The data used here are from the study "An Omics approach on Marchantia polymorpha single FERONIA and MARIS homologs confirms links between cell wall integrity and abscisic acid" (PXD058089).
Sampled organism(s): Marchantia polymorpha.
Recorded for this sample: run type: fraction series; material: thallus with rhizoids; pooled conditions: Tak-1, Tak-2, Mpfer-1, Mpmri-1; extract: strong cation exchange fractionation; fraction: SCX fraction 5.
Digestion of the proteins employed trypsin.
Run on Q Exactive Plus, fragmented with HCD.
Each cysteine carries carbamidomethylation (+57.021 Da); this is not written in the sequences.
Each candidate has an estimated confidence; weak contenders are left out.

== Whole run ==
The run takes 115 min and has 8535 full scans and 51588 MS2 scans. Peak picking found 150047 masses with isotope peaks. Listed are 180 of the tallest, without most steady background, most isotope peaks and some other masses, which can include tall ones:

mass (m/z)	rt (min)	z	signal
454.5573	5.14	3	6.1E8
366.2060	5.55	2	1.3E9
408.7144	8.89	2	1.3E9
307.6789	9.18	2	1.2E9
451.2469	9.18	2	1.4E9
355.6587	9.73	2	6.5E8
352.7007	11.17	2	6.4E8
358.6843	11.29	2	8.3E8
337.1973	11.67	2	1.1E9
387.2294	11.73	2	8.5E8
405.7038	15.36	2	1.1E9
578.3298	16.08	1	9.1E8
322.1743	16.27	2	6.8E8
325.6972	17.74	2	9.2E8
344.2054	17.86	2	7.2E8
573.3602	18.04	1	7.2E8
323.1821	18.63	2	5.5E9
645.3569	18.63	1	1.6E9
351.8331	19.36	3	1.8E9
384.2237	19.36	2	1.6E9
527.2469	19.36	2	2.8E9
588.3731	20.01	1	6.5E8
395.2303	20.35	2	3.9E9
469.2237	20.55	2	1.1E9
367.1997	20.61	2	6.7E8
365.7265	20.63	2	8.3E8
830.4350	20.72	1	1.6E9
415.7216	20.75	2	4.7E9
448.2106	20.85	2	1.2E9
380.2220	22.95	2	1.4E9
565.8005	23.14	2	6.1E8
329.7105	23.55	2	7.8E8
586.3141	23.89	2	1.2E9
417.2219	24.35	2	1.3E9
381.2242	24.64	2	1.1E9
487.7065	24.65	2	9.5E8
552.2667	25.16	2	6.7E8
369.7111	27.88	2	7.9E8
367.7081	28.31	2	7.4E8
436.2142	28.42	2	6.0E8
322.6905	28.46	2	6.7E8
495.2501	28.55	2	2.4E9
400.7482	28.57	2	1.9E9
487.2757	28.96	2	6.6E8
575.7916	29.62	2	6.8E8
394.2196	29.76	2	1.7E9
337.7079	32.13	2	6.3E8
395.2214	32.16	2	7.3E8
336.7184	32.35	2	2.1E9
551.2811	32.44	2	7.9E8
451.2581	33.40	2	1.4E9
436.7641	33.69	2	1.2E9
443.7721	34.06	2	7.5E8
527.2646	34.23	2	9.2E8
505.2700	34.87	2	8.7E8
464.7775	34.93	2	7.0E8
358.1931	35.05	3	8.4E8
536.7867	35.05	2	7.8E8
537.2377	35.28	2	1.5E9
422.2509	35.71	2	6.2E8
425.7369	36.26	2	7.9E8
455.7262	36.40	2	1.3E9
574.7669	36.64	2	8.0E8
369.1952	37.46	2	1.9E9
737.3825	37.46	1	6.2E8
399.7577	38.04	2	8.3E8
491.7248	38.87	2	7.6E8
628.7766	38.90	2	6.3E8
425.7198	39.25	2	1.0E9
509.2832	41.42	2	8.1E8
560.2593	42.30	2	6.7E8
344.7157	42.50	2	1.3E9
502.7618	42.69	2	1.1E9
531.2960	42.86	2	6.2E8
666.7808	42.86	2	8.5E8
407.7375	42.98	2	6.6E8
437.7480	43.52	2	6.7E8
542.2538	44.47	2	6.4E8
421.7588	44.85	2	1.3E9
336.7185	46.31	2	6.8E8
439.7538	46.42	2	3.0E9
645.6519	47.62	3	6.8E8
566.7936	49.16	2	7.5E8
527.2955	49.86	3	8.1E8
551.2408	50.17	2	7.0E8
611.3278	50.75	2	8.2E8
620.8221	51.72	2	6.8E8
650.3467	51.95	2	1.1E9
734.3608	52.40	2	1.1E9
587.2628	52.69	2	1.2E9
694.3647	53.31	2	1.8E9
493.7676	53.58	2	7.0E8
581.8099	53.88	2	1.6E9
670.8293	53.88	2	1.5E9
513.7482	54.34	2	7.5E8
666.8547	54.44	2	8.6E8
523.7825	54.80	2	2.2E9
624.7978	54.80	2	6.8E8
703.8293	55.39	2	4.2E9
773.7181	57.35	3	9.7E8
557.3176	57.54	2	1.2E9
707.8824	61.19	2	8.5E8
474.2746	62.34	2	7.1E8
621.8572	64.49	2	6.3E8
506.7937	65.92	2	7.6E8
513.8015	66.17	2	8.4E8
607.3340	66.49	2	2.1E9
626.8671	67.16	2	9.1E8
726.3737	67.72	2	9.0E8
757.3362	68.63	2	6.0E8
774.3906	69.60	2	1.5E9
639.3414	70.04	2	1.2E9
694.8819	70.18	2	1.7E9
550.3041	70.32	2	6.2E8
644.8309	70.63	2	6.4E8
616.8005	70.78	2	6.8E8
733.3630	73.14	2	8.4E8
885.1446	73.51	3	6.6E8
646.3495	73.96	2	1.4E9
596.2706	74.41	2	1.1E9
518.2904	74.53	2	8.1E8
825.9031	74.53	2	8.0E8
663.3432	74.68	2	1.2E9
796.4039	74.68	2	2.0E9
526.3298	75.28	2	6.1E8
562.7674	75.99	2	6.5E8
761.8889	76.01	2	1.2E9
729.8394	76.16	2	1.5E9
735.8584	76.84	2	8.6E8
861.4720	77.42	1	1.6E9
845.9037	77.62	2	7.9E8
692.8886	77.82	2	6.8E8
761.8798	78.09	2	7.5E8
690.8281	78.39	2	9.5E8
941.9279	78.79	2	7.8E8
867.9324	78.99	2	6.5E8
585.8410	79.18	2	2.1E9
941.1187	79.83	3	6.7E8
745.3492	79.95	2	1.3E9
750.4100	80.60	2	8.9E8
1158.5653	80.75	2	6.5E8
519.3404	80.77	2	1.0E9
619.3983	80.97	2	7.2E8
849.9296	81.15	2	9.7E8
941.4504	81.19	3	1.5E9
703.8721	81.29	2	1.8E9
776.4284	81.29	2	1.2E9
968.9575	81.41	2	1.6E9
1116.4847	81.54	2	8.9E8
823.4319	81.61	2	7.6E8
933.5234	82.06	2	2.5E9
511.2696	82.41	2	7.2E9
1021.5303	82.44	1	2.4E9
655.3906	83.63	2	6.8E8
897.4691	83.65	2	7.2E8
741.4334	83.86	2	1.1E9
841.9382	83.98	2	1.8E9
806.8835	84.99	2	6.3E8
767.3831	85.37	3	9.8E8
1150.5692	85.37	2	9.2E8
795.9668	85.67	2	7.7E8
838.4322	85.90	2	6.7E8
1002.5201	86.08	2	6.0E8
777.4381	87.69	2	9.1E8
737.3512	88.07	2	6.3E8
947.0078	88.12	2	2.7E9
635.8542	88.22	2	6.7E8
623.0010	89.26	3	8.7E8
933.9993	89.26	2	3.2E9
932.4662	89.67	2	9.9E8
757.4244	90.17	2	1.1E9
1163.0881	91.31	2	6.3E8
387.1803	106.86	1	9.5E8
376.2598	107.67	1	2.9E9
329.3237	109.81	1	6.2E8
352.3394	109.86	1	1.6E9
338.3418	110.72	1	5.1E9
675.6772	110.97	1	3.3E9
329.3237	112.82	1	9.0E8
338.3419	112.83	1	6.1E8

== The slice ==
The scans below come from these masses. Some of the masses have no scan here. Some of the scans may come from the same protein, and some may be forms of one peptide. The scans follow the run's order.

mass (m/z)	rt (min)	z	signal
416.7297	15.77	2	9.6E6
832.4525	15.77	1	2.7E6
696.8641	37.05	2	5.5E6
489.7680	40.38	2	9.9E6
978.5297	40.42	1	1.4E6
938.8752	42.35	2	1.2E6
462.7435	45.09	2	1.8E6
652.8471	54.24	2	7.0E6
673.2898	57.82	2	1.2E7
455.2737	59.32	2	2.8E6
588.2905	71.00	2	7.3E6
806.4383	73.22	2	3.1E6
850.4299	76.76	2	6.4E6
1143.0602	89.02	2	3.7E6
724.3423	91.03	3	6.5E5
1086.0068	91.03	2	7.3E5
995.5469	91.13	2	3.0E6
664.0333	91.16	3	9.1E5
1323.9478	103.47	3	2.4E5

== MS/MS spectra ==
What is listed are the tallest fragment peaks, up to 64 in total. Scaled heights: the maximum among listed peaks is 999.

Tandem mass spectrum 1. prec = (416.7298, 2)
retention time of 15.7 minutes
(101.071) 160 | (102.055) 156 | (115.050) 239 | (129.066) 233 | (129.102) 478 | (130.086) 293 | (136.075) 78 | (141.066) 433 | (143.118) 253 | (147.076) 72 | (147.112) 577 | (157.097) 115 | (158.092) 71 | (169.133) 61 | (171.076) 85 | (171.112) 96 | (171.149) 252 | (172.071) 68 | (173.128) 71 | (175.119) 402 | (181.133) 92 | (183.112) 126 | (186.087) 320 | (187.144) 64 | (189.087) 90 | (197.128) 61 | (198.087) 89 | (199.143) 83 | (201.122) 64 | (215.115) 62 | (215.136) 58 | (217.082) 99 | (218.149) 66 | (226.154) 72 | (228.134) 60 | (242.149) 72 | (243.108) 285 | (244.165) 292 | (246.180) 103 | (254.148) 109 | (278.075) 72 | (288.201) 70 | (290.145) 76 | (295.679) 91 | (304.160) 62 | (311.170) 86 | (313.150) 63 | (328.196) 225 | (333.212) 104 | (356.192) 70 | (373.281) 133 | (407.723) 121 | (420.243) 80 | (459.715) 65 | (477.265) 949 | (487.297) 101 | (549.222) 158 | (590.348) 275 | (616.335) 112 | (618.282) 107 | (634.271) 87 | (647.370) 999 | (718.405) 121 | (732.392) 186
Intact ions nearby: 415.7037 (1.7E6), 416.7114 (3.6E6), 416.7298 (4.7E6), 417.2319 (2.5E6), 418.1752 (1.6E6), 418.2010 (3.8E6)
Best candidate: GGAGLGSSVK
P(correct): 99%
Peak identities:
y7	647.37
y5	477.27
y1	147.11
y1-18	129.10
b3	186.09
y1-17	130.09
b4	243.11
y6	590.35
internal GL-28	143.12
b2	115.05
internal GA	129.07
a5	328.20
internal GA-28	101.07
y8	718.41
precursor-18(2+)	407.72
y3	333.21
y2	246.18
internal GL	171.11
y6(2+)	295.68
y4	420.24
internal AGL	242.15
a3	158.09
b5	356.19
a4	215.12
internal GLG	228.13

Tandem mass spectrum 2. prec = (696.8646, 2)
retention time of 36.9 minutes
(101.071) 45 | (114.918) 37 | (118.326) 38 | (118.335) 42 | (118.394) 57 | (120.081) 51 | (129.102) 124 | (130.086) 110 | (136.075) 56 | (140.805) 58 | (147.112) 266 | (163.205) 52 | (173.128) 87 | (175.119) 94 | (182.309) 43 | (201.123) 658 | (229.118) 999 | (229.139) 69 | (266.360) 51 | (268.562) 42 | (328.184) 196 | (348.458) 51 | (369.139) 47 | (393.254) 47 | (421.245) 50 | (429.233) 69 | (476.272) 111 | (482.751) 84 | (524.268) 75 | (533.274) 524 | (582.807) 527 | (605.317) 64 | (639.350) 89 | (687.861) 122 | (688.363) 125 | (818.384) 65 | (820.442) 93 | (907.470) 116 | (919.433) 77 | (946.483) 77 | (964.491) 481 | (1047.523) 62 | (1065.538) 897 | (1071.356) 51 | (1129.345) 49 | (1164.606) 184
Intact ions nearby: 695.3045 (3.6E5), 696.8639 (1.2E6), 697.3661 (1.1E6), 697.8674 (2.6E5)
Best candidate: DLVTGSSKEESLK
P(correct): 99%
Peak identities:
b2	229.12
y10	1065.54
a2	201.12
y11(2+)	582.81
y10(2+)	533.27
y9	964.49
y1	147.11
b3	328.18
y11	1164.61
precursor-18(2+) iso1	688.36
y1-18	129.10
precursor-18(2+)	687.86
y8	907.47
y4	476.27
y1-17	130.09
y7	820.44
y12(2+)	639.35
y9(2+)	482.75
y9-18	946.48
y10-18(2+)	524.27
b4	429.23
y5	605.32
y10-18	1047.52

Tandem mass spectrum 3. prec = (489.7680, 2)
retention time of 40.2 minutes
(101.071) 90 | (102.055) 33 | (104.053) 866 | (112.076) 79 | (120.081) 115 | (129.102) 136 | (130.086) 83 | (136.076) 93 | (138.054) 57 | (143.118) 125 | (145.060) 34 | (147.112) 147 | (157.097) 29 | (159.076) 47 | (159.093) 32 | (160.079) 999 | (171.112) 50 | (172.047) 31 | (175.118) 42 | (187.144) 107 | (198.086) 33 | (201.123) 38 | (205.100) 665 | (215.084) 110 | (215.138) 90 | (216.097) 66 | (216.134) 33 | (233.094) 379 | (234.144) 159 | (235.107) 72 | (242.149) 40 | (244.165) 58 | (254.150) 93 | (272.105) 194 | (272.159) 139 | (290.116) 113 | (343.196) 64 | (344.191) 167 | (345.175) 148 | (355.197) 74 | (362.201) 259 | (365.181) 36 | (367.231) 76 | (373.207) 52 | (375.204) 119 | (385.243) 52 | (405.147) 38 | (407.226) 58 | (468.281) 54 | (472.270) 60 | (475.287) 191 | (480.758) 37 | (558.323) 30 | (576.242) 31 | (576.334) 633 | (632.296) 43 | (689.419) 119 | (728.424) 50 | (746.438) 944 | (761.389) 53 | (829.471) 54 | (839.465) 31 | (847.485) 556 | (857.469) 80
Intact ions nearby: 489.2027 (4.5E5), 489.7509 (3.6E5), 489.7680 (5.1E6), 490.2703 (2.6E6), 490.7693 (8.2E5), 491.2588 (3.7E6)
Best candidate: MTGITIQSK
P(correct): 99%
Peak identities:
y7	746.44
immonium M	104.05
a2	205.10
y5	576.33
y8	847.49
b2	233.09
y3	362.20
b3-18	272.11
y4	475.29
y3-18	344.19
y2	234.14
y3-17	345.18
y1	147.11
internal TGI	272.16
y1-18	129.10
internal GI-28	143.12
y6	689.42
b3	290.12
b2-18	215.08
internal IT-28	187.14
internal TGI-18	254.15
immonium Q	101.07
internal IT	215.14
y1-17	130.09
internal QS	216.10
internal TIQ	343.20
y8-18	829.47
internal GITI	385.24
internal TGIT	373.21
internal GI	171.11
y7-18	728.42
internal TG	159.08
internal IQ	242.15
precursor-18(2+)	480.76
y2-18	216.13
internal QS-18	198.09
y5-18	558.32

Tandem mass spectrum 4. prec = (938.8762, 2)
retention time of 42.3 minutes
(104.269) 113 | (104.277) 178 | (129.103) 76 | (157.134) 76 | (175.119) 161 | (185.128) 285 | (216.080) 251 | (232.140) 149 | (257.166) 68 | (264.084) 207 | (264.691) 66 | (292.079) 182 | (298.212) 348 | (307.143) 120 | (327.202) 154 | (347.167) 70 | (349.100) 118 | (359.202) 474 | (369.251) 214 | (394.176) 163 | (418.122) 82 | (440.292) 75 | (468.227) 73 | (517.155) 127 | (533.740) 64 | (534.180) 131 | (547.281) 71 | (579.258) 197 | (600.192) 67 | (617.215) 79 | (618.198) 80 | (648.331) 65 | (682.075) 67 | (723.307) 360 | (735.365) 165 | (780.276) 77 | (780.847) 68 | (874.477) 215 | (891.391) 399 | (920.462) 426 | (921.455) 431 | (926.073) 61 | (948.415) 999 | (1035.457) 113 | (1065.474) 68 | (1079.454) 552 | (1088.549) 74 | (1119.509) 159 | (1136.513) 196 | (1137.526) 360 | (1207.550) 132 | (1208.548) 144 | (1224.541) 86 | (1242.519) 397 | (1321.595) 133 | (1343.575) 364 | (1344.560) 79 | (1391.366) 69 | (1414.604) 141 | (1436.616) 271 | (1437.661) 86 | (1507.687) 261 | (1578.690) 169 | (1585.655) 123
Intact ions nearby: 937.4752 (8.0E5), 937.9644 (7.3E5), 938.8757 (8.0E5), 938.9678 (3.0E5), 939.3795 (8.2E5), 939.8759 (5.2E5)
Best candidate: CMGNATYMGPAGSGQSCK
P(correct): 99%
Peak identities:
y10	948.42
y11	1079.45
y9	891.39
y12	1242.52
y13	1343.58
y7	723.31
a2	264.08
y5	579.26
b2	292.08
y3	394.18
y14	1414.60
b5	534.18
b5-17	517.16
y16	1585.66
y2	307.14
b3	349.10
b6-17	618.20
b6-18	617.22
b7-18	780.28
y1-18	129.10

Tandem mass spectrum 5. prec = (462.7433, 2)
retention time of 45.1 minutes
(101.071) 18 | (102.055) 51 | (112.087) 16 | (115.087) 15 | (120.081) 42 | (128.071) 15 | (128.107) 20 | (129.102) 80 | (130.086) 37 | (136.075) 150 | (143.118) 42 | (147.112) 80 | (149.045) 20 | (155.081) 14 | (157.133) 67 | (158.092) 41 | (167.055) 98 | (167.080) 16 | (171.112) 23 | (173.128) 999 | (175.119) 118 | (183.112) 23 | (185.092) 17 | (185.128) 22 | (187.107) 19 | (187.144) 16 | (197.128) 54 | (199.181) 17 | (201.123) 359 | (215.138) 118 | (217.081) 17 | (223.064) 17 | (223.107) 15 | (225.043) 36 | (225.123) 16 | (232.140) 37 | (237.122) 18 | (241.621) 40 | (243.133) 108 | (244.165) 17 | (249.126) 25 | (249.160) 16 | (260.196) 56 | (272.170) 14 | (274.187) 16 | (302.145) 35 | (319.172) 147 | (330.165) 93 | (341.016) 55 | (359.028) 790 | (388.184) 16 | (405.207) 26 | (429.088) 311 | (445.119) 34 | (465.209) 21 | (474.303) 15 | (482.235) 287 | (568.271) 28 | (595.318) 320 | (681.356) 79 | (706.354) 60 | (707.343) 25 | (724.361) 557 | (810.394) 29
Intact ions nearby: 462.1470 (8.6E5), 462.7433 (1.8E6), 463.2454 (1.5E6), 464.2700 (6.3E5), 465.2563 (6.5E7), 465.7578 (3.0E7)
Best candidate: SLELYSGR
P(correct): 99%
Peak identities:
a2	173.13
y6	724.36
b2	201.12
y5	595.32
y4	482.24
immonium Y	136.08
y3	319.17
internal LE-28	215.14
y1	175.12
internal LE	243.13
b3	330.17
y6-18	706.35
immonium E	102.06
y1-17	158.09
y4(2+)	241.62
y2	232.14
y3-17	302.15
b2-18	183.11
y4-17	465.21
internal LE-18	225.12
immonium R-17	112.09

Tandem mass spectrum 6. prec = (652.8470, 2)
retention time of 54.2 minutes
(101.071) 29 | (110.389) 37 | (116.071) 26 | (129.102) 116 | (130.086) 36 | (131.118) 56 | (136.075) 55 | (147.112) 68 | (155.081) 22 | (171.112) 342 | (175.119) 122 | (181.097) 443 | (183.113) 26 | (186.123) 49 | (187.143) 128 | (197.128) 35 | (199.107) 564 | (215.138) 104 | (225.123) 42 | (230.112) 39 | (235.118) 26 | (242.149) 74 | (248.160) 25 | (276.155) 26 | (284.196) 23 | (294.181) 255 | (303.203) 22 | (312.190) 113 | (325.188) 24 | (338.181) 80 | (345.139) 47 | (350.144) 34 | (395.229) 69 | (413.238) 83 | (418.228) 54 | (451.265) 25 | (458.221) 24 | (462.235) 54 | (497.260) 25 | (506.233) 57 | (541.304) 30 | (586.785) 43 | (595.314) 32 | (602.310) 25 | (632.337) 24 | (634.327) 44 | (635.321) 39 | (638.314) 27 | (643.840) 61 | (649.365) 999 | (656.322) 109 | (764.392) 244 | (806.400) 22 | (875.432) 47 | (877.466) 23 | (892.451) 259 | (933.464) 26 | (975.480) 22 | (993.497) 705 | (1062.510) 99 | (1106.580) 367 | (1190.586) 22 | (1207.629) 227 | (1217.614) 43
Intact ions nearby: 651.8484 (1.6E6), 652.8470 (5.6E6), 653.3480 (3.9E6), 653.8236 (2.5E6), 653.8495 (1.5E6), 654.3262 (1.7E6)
Best candidate: unknown

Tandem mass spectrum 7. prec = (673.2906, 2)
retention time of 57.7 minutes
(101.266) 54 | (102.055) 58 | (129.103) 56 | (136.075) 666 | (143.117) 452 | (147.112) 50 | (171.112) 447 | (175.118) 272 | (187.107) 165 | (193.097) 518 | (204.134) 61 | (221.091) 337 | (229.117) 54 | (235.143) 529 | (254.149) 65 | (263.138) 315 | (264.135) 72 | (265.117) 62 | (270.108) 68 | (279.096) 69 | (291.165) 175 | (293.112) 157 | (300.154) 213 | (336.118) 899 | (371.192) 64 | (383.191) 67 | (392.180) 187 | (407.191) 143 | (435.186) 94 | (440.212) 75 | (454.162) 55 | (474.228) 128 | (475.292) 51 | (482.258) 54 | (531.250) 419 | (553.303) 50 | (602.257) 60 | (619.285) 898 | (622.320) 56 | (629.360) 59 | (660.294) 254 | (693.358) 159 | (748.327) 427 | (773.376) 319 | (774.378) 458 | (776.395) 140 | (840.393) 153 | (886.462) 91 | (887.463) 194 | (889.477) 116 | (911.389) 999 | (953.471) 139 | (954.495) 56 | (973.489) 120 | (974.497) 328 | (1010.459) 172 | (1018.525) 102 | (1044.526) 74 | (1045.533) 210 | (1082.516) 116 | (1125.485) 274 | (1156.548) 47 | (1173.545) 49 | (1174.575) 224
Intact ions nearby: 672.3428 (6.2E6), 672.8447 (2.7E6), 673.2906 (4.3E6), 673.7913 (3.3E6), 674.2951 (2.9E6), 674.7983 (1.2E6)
Best candidate: GYDVYEPSMER
P(correct): 99%
Peak identities:
b3	336.12
y5	619.29
immonium Y	136.08
a2	193.10
y6	748.33
b2	221.09
y9	1125.49
y1	175.12
y8	1010.46
internal YE	293.11
a4	407.19
b4	435.19
internal YD	279.10
internal YE-28	265.12
y5-17	602.26
immonium E	102.06
Another precursor seems to contribute: VYEIM[+15.9949]AM[+15.9949]ALSGK/2 at m/z 672.83, with y1 147.11, y2 204.13, b2 263.14, y3 291.17, b3 392.18, y6 622.32, y7 693.36, y8 840.39, y9 953.47, y10 1082.52

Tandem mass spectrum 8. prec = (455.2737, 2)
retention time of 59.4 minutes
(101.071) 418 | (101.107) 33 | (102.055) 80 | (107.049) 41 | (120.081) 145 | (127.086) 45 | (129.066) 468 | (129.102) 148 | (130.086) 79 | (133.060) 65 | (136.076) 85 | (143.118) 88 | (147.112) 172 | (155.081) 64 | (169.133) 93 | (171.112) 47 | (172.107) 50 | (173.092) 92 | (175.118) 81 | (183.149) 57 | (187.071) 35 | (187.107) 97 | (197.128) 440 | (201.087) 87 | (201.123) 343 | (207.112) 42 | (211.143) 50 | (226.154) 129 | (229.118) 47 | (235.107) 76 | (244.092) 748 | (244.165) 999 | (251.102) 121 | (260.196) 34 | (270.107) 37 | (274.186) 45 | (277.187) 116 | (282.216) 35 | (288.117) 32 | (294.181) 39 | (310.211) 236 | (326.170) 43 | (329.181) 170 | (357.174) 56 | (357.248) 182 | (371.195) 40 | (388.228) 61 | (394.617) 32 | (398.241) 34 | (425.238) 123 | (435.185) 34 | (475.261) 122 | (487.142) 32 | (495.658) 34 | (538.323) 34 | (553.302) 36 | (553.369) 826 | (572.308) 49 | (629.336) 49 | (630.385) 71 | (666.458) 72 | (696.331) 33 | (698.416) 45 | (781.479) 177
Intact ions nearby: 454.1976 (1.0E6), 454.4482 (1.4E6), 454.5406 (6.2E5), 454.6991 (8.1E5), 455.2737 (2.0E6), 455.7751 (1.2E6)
Best candidate: GADIPVIPK
P(correct): 99%
Peak identities:
y2	244.17
y5	553.37
b3	244.09
b2	129.07
internal PV	197.13
a2	101.07
internal DI-28	201.12
internal IPV	310.21
y3	357.25
y7	781.48
y1	147.11
a4	329.18
y1-18	129.10
y2-18	226.15
internal DIPV	425.24
y5(2+)	277.19
internal PV-28	169.13
y1-17	130.09
y6	666.46
internal IP-28	183.15
b4	357.17
internal IP	211.14
internal DI	229.12
internal DIP	326.17
b6	553.30
internal AD	187.07
immonium K	101.11

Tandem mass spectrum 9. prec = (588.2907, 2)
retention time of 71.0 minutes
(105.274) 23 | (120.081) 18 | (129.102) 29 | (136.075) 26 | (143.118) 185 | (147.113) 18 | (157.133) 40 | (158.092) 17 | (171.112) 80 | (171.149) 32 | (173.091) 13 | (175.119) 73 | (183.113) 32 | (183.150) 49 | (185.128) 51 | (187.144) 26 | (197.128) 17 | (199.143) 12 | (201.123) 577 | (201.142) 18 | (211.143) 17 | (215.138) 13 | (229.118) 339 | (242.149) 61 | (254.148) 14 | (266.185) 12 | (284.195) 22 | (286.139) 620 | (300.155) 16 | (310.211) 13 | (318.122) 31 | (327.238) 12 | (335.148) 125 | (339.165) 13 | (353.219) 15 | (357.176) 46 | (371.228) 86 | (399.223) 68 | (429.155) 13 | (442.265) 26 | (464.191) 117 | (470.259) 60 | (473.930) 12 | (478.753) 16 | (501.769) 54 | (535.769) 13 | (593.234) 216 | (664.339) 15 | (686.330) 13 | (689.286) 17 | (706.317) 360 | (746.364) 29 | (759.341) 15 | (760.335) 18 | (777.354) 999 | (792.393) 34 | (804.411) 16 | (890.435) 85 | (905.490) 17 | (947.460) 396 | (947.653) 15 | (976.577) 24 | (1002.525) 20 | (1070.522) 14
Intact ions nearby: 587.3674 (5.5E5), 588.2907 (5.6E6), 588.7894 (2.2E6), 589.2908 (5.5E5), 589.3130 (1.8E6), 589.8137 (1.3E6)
Best candidate: DLGIALEECR
P(correct): 99%
Peak identities:
y6	777.35
b3	286.14
a2	201.12
y8	947.46
y5	706.32
b2	229.12
y4	593.23
internal LG-28	143.12
y2	335.15
y3	464.19
a4	371.23
y7	890.44
internal LG	171.11
y1	175.12
b4	399.22
internal GIA	242.15
b5	470.26
internal IA	185.13
internal IA-28	157.13
y2-17	318.12
a5	442.27
internal LGI	284.20
y1-17	158.09
y5-17	689.29
y6-18	759.34

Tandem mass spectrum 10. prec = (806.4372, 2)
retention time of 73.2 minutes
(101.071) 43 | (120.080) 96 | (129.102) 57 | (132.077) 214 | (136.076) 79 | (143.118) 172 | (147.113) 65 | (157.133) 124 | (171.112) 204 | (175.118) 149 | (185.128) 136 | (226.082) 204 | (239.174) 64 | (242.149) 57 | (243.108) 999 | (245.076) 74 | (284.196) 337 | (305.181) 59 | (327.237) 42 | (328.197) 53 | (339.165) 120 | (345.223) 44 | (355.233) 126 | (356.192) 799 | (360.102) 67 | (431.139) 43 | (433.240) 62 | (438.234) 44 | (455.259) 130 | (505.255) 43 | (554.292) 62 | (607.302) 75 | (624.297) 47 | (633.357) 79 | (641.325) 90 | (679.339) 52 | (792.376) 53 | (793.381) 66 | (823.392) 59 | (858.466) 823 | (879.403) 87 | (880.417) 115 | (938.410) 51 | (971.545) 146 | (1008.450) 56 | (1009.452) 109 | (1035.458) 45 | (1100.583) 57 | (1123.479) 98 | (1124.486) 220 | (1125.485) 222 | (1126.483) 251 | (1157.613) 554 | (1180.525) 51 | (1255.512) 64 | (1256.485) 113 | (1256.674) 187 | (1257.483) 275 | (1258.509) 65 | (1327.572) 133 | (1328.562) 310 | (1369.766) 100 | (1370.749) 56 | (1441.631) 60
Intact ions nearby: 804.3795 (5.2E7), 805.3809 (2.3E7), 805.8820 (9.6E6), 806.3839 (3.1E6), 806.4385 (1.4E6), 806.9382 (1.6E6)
Best candidate: NQLVGEIPQSLQSAK
P(correct): 99%
Peak identities:
b2	243.11
y8	858.47
b3	356.19
y11	1157.61
b2-17	226.08
y12	1256.67
y9	971.55
b4	455.26
b3-17	339.17
y13	1369.77
b6	641.33
y6	633.36
y1	147.11
y4	433.24
internal PQSLQ	554.29
y3	305.18
internal QL	242.15
y10	1100.58
y1-18	129.10
a3	328.20
b6-17	624.30
b4-17	438.23
immonium Q	101.07

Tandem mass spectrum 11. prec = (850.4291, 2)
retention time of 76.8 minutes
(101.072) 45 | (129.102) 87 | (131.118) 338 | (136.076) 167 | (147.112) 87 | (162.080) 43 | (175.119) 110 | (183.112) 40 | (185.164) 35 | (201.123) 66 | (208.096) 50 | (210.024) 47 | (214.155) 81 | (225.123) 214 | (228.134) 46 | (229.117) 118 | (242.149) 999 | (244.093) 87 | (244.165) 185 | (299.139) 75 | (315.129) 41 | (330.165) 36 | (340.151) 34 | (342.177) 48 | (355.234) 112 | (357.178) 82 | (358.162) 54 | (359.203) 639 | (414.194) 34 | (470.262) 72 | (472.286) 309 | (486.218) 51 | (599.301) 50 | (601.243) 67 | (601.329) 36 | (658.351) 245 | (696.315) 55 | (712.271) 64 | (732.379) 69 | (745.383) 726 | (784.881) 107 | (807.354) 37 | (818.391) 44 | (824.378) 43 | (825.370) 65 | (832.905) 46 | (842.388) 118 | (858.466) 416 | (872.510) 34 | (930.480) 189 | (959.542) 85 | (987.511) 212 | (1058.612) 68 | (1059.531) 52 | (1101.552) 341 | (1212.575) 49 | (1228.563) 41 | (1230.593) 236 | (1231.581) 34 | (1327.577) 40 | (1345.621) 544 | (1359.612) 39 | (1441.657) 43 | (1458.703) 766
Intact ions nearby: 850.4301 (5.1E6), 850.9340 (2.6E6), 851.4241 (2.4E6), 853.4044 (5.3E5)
Best candidate: LQLDENEISGELPSR
P(correct): 99%
Peak identities:
b2	242.15
y13	1458.70
y7	745.38
y3	359.20
y12	1345.62
y8	858.47
y10	1101.55
y4	472.29
y6	658.35
y11	1230.59
b2-17	225.12
y9	987.51
internal LD	229.12
b7	842.39
b3	355.23
y1	175.12
y14-18(2+)	784.88
internal EN	244.09
internal QLD	357.18
a2	214.16
b4	470.26
internal IS	201.12
b6-17	696.32
internal LDE	358.16
internal QLDE	486.22
b5	599.30
y11-18	1212.58
y3-17	342.18
immonium Q	101.07
b7-18	824.38
b11	1228.56
internal IS-18	183.11
y5	601.33
internal EIS	330.17
internal LDE-18	340.15

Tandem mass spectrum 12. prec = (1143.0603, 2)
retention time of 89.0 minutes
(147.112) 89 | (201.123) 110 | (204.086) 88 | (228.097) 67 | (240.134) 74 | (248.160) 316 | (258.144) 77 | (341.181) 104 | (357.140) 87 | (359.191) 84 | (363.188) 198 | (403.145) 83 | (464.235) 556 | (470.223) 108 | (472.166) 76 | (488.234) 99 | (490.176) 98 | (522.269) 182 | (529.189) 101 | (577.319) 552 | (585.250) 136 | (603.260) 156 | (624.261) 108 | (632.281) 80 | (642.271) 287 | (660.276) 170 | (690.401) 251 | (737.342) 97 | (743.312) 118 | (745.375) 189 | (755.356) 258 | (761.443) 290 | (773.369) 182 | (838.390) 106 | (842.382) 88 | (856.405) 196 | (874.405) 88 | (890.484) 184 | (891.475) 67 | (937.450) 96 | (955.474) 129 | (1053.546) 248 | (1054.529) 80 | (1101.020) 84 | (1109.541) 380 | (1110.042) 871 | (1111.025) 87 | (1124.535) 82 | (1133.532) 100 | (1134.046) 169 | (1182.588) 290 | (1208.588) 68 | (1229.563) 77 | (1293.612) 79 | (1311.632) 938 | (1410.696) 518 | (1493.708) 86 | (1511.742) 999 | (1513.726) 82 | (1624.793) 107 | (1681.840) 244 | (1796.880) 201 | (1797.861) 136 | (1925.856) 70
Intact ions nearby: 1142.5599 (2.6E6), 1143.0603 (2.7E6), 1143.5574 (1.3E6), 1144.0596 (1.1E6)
Best candidate: LSGTEDGLTVEEYEALLTDTK with an M+1 precursor
P(correct): 99%
Peak identities:
y13	1511.74
y11	1311.63
y4	464.24
y5	577.32
y12	1410.70
y2	248.16
y7	761.44
y10	1182.59
b7-18	642.27
b8-18	755.36
y6	690.40
y9	1053.55
y15	1681.84
y16	1796.88
y3	363.19
b9-18	856.41
a8	745.38
y8	890.48
b8	773.37
b7	660.28
precursor-17(2+)	1134.05
b6	603.26
b6-18	585.25
b10-18	955.47
b2	201.12
b5-18	470.22
b4-18	341.18
b5	488.23
y1	147.11
b9	874.41
b4	359.19
internal GTED	403.15
y11-18	1293.61
b3	258.14
b3-18	240.13

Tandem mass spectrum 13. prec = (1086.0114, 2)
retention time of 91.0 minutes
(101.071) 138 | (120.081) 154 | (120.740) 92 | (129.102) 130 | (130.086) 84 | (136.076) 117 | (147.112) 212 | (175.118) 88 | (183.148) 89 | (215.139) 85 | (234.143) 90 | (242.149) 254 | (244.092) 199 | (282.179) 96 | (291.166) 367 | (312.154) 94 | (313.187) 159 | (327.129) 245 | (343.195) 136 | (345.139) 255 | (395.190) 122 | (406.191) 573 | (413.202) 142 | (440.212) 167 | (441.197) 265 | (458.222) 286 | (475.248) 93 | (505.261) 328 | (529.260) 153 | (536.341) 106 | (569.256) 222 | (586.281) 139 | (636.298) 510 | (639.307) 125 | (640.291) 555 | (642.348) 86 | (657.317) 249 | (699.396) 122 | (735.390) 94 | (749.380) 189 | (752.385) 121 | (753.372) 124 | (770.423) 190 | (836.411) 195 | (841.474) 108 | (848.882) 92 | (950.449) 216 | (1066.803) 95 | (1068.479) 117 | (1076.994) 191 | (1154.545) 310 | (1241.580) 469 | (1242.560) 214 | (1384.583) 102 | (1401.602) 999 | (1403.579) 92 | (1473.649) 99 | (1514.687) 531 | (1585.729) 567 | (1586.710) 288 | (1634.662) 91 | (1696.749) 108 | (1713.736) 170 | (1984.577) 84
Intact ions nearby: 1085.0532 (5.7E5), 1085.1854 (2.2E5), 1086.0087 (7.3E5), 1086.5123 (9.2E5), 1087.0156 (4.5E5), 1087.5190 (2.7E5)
Best candidate: QDTLQAICSGFNSIMVDGSK
P(correct): 99%
Peak identities:
y13	1401.60
y4	406.19
y15	1585.73
b6-17	640.29
y14	1514.69
y6	636.30
y12	1241.58
y3	291.17
y5	505.26
y11	1154.55
b4	458.22
b4-17	441.20
b3	345.14
internal LQ	242.15
b6	657.32
b3-18	327.13
b5-17	569.26
y9	950.45
y1	147.11
b2	244.09
y8	836.41
precursor-18(2+)	1076.99
y7	749.38
b4-18	440.21
internal LQA	313.19
immonium F	120.08
b5	586.28
a1	101.07
internal TLQ	343.20
y1-18	129.10
b6-18	639.31
b7-17	753.37
b7-18	752.39
y16-17	1696.75
y13-17	1384.58
y16-17(2+)	848.88
y2	234.14
internal TL	215.14
y1-17	130.09

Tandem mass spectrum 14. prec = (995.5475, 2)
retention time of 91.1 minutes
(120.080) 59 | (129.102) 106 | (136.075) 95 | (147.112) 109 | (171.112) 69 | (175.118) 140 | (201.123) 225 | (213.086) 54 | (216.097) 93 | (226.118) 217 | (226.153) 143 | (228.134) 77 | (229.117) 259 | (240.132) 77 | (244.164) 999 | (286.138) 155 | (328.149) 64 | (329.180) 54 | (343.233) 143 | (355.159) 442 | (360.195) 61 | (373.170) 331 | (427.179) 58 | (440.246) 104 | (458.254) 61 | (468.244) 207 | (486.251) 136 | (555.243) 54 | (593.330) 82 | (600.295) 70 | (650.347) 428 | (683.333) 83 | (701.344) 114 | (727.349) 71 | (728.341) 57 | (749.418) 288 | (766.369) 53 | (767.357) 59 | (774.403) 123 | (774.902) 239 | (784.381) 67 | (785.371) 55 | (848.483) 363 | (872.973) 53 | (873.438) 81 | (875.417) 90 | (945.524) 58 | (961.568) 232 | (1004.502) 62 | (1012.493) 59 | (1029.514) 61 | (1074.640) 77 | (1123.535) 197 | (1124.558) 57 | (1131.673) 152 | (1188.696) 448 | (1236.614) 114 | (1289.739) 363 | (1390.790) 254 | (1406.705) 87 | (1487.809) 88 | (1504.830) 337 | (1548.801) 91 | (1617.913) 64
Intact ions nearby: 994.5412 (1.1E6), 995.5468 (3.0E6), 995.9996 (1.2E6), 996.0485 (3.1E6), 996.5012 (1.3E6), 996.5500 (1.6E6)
Best candidate: DLGSLNTTGGLIVVGSYVPK
P(correct): 99%
Peak identities:
y2	244.16
y12	1188.70
b4-18	355.16
y6	650.35
y8	848.48
y13	1289.74
y15	1504.83
b4	373.17
y7	749.42
b2	229.12
y14	1390.79
y9	961.57
a2	201.12
b5-18	468.24
b3	286.14
y11	1131.67
y2-18	226.15
y3	343.23
b5	486.25
b7	701.34
y1	147.11
y1-18	129.10
immonium Y	136.08
internal NT	216.10
y15-17	1487.81
b7-18	683.33
y5	593.33
internal LN	228.13
b6	600.30
internal LG	171.11
b8-18	784.38
y16	1617.91
b11	1029.51
b11-17	1012.49
b8-17	785.37
internal LNT	329.18
y18-17(2+)	872.97

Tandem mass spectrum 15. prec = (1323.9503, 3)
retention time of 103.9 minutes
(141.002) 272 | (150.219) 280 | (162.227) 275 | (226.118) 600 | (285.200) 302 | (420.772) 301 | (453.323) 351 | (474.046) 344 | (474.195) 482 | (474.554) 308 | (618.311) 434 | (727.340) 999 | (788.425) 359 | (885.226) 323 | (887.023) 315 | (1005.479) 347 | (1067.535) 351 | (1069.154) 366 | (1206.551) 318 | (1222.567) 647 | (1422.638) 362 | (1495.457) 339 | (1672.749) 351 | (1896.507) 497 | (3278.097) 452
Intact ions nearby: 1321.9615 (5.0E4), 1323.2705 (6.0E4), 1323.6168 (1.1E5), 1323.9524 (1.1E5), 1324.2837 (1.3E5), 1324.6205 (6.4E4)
Best candidate: none found

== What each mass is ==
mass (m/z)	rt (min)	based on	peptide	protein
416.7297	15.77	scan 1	GGAGLGSSVK	L-threonate dehydrogenase (A0A176VKK1)
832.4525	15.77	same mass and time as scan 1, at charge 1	GGAGLGSSVK	L-threonate dehydrogenase (A0A176VKK1)
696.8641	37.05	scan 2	DLVTGSSKEESLK	L-threonate dehydrogenase (A0A176VKK1)
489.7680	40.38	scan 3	MTGITIQSK	L-threonate dehydrogenase (A0A176VKK1)
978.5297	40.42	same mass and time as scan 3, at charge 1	MTGITIQSK	L-threonate dehydrogenase (A0A176VKK1)
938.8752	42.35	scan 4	CMGNATYMGPAGSGQSCK	6-phosphogluconate dehydrogenase NADP-binding domain-containing protein (A0A176VNX2)
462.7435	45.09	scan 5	SLELYSGR	6-phosphogluconate dehydrogenase NADP-binding domain-containing protein (A0A176VNX2)
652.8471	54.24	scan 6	unassigned	-
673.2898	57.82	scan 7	GYDVYEPSMER	L-threonate dehydrogenase (A0A176VKK1)
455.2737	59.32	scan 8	GADIPVIPK	L-threonate dehydrogenase (A0A176VKK1)
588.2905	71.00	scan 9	DLGIALEECR	6-phosphogluconate dehydrogenase NADP-binding domain-containing protein (A0A176VNX2)
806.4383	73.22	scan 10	NQLVGEIPQSLQSAK	non-specific serine/threonine protein kinase (A0A2R6WLP2)
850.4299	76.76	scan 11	LQLDENEISGELPSR	non-specific serine/threonine protein kinase (A0A2R6WLP2)
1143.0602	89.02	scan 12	LSGTEDGLTVEEYEALLTDTK with an M+1 precursor	L-threonate dehydrogenase (A0A176VKK1)
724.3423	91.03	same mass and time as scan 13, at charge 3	QDTLQAICSGFNSIMVDGSK	L-threonate dehydrogenase (A0A176VKK1)
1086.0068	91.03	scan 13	QDTLQAICSGFNSIMVDGSK	L-threonate dehydrogenase (A0A176VKK1)
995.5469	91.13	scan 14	DLGSLNTTGGLIVVGSYVPK	L-threonate dehydrogenase (A0A176VKK1)
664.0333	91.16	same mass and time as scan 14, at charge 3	DLGSLNTTGGLIVVGSYVPK	L-threonate dehydrogenase (A0A176VKK1)
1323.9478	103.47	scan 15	unassigned	-

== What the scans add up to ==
- Scans 1, 2, 3, 7, 8, 12, 13 and 14: 8 peptides of L-threonate dehydrogenase (AXG93_4888s1040, A0A176VKK1). These scans cover residues 397-407, 533-542, 659-667, 678-686, 971-990, 1050-1062, 1241-1260 and 1291-1311 of its 1436 residues.
- Scans 4, 5 and 9: 3 peptides of 6-phosphogluconate dehydrogenase NADP-binding domain-containing protein (AXG93_777s1120, A0A176VNX2). These scans cover residues 235-252, 296-303 and 321-330 of its 374 residues.
- Scans 10 and 11: 2 peptides of non-specific serine/threonine protein kinase (MARPO_0077s0067, A0A2R6WLP2). These scans cover residues 166-180 and 312-326 of its 935 residues.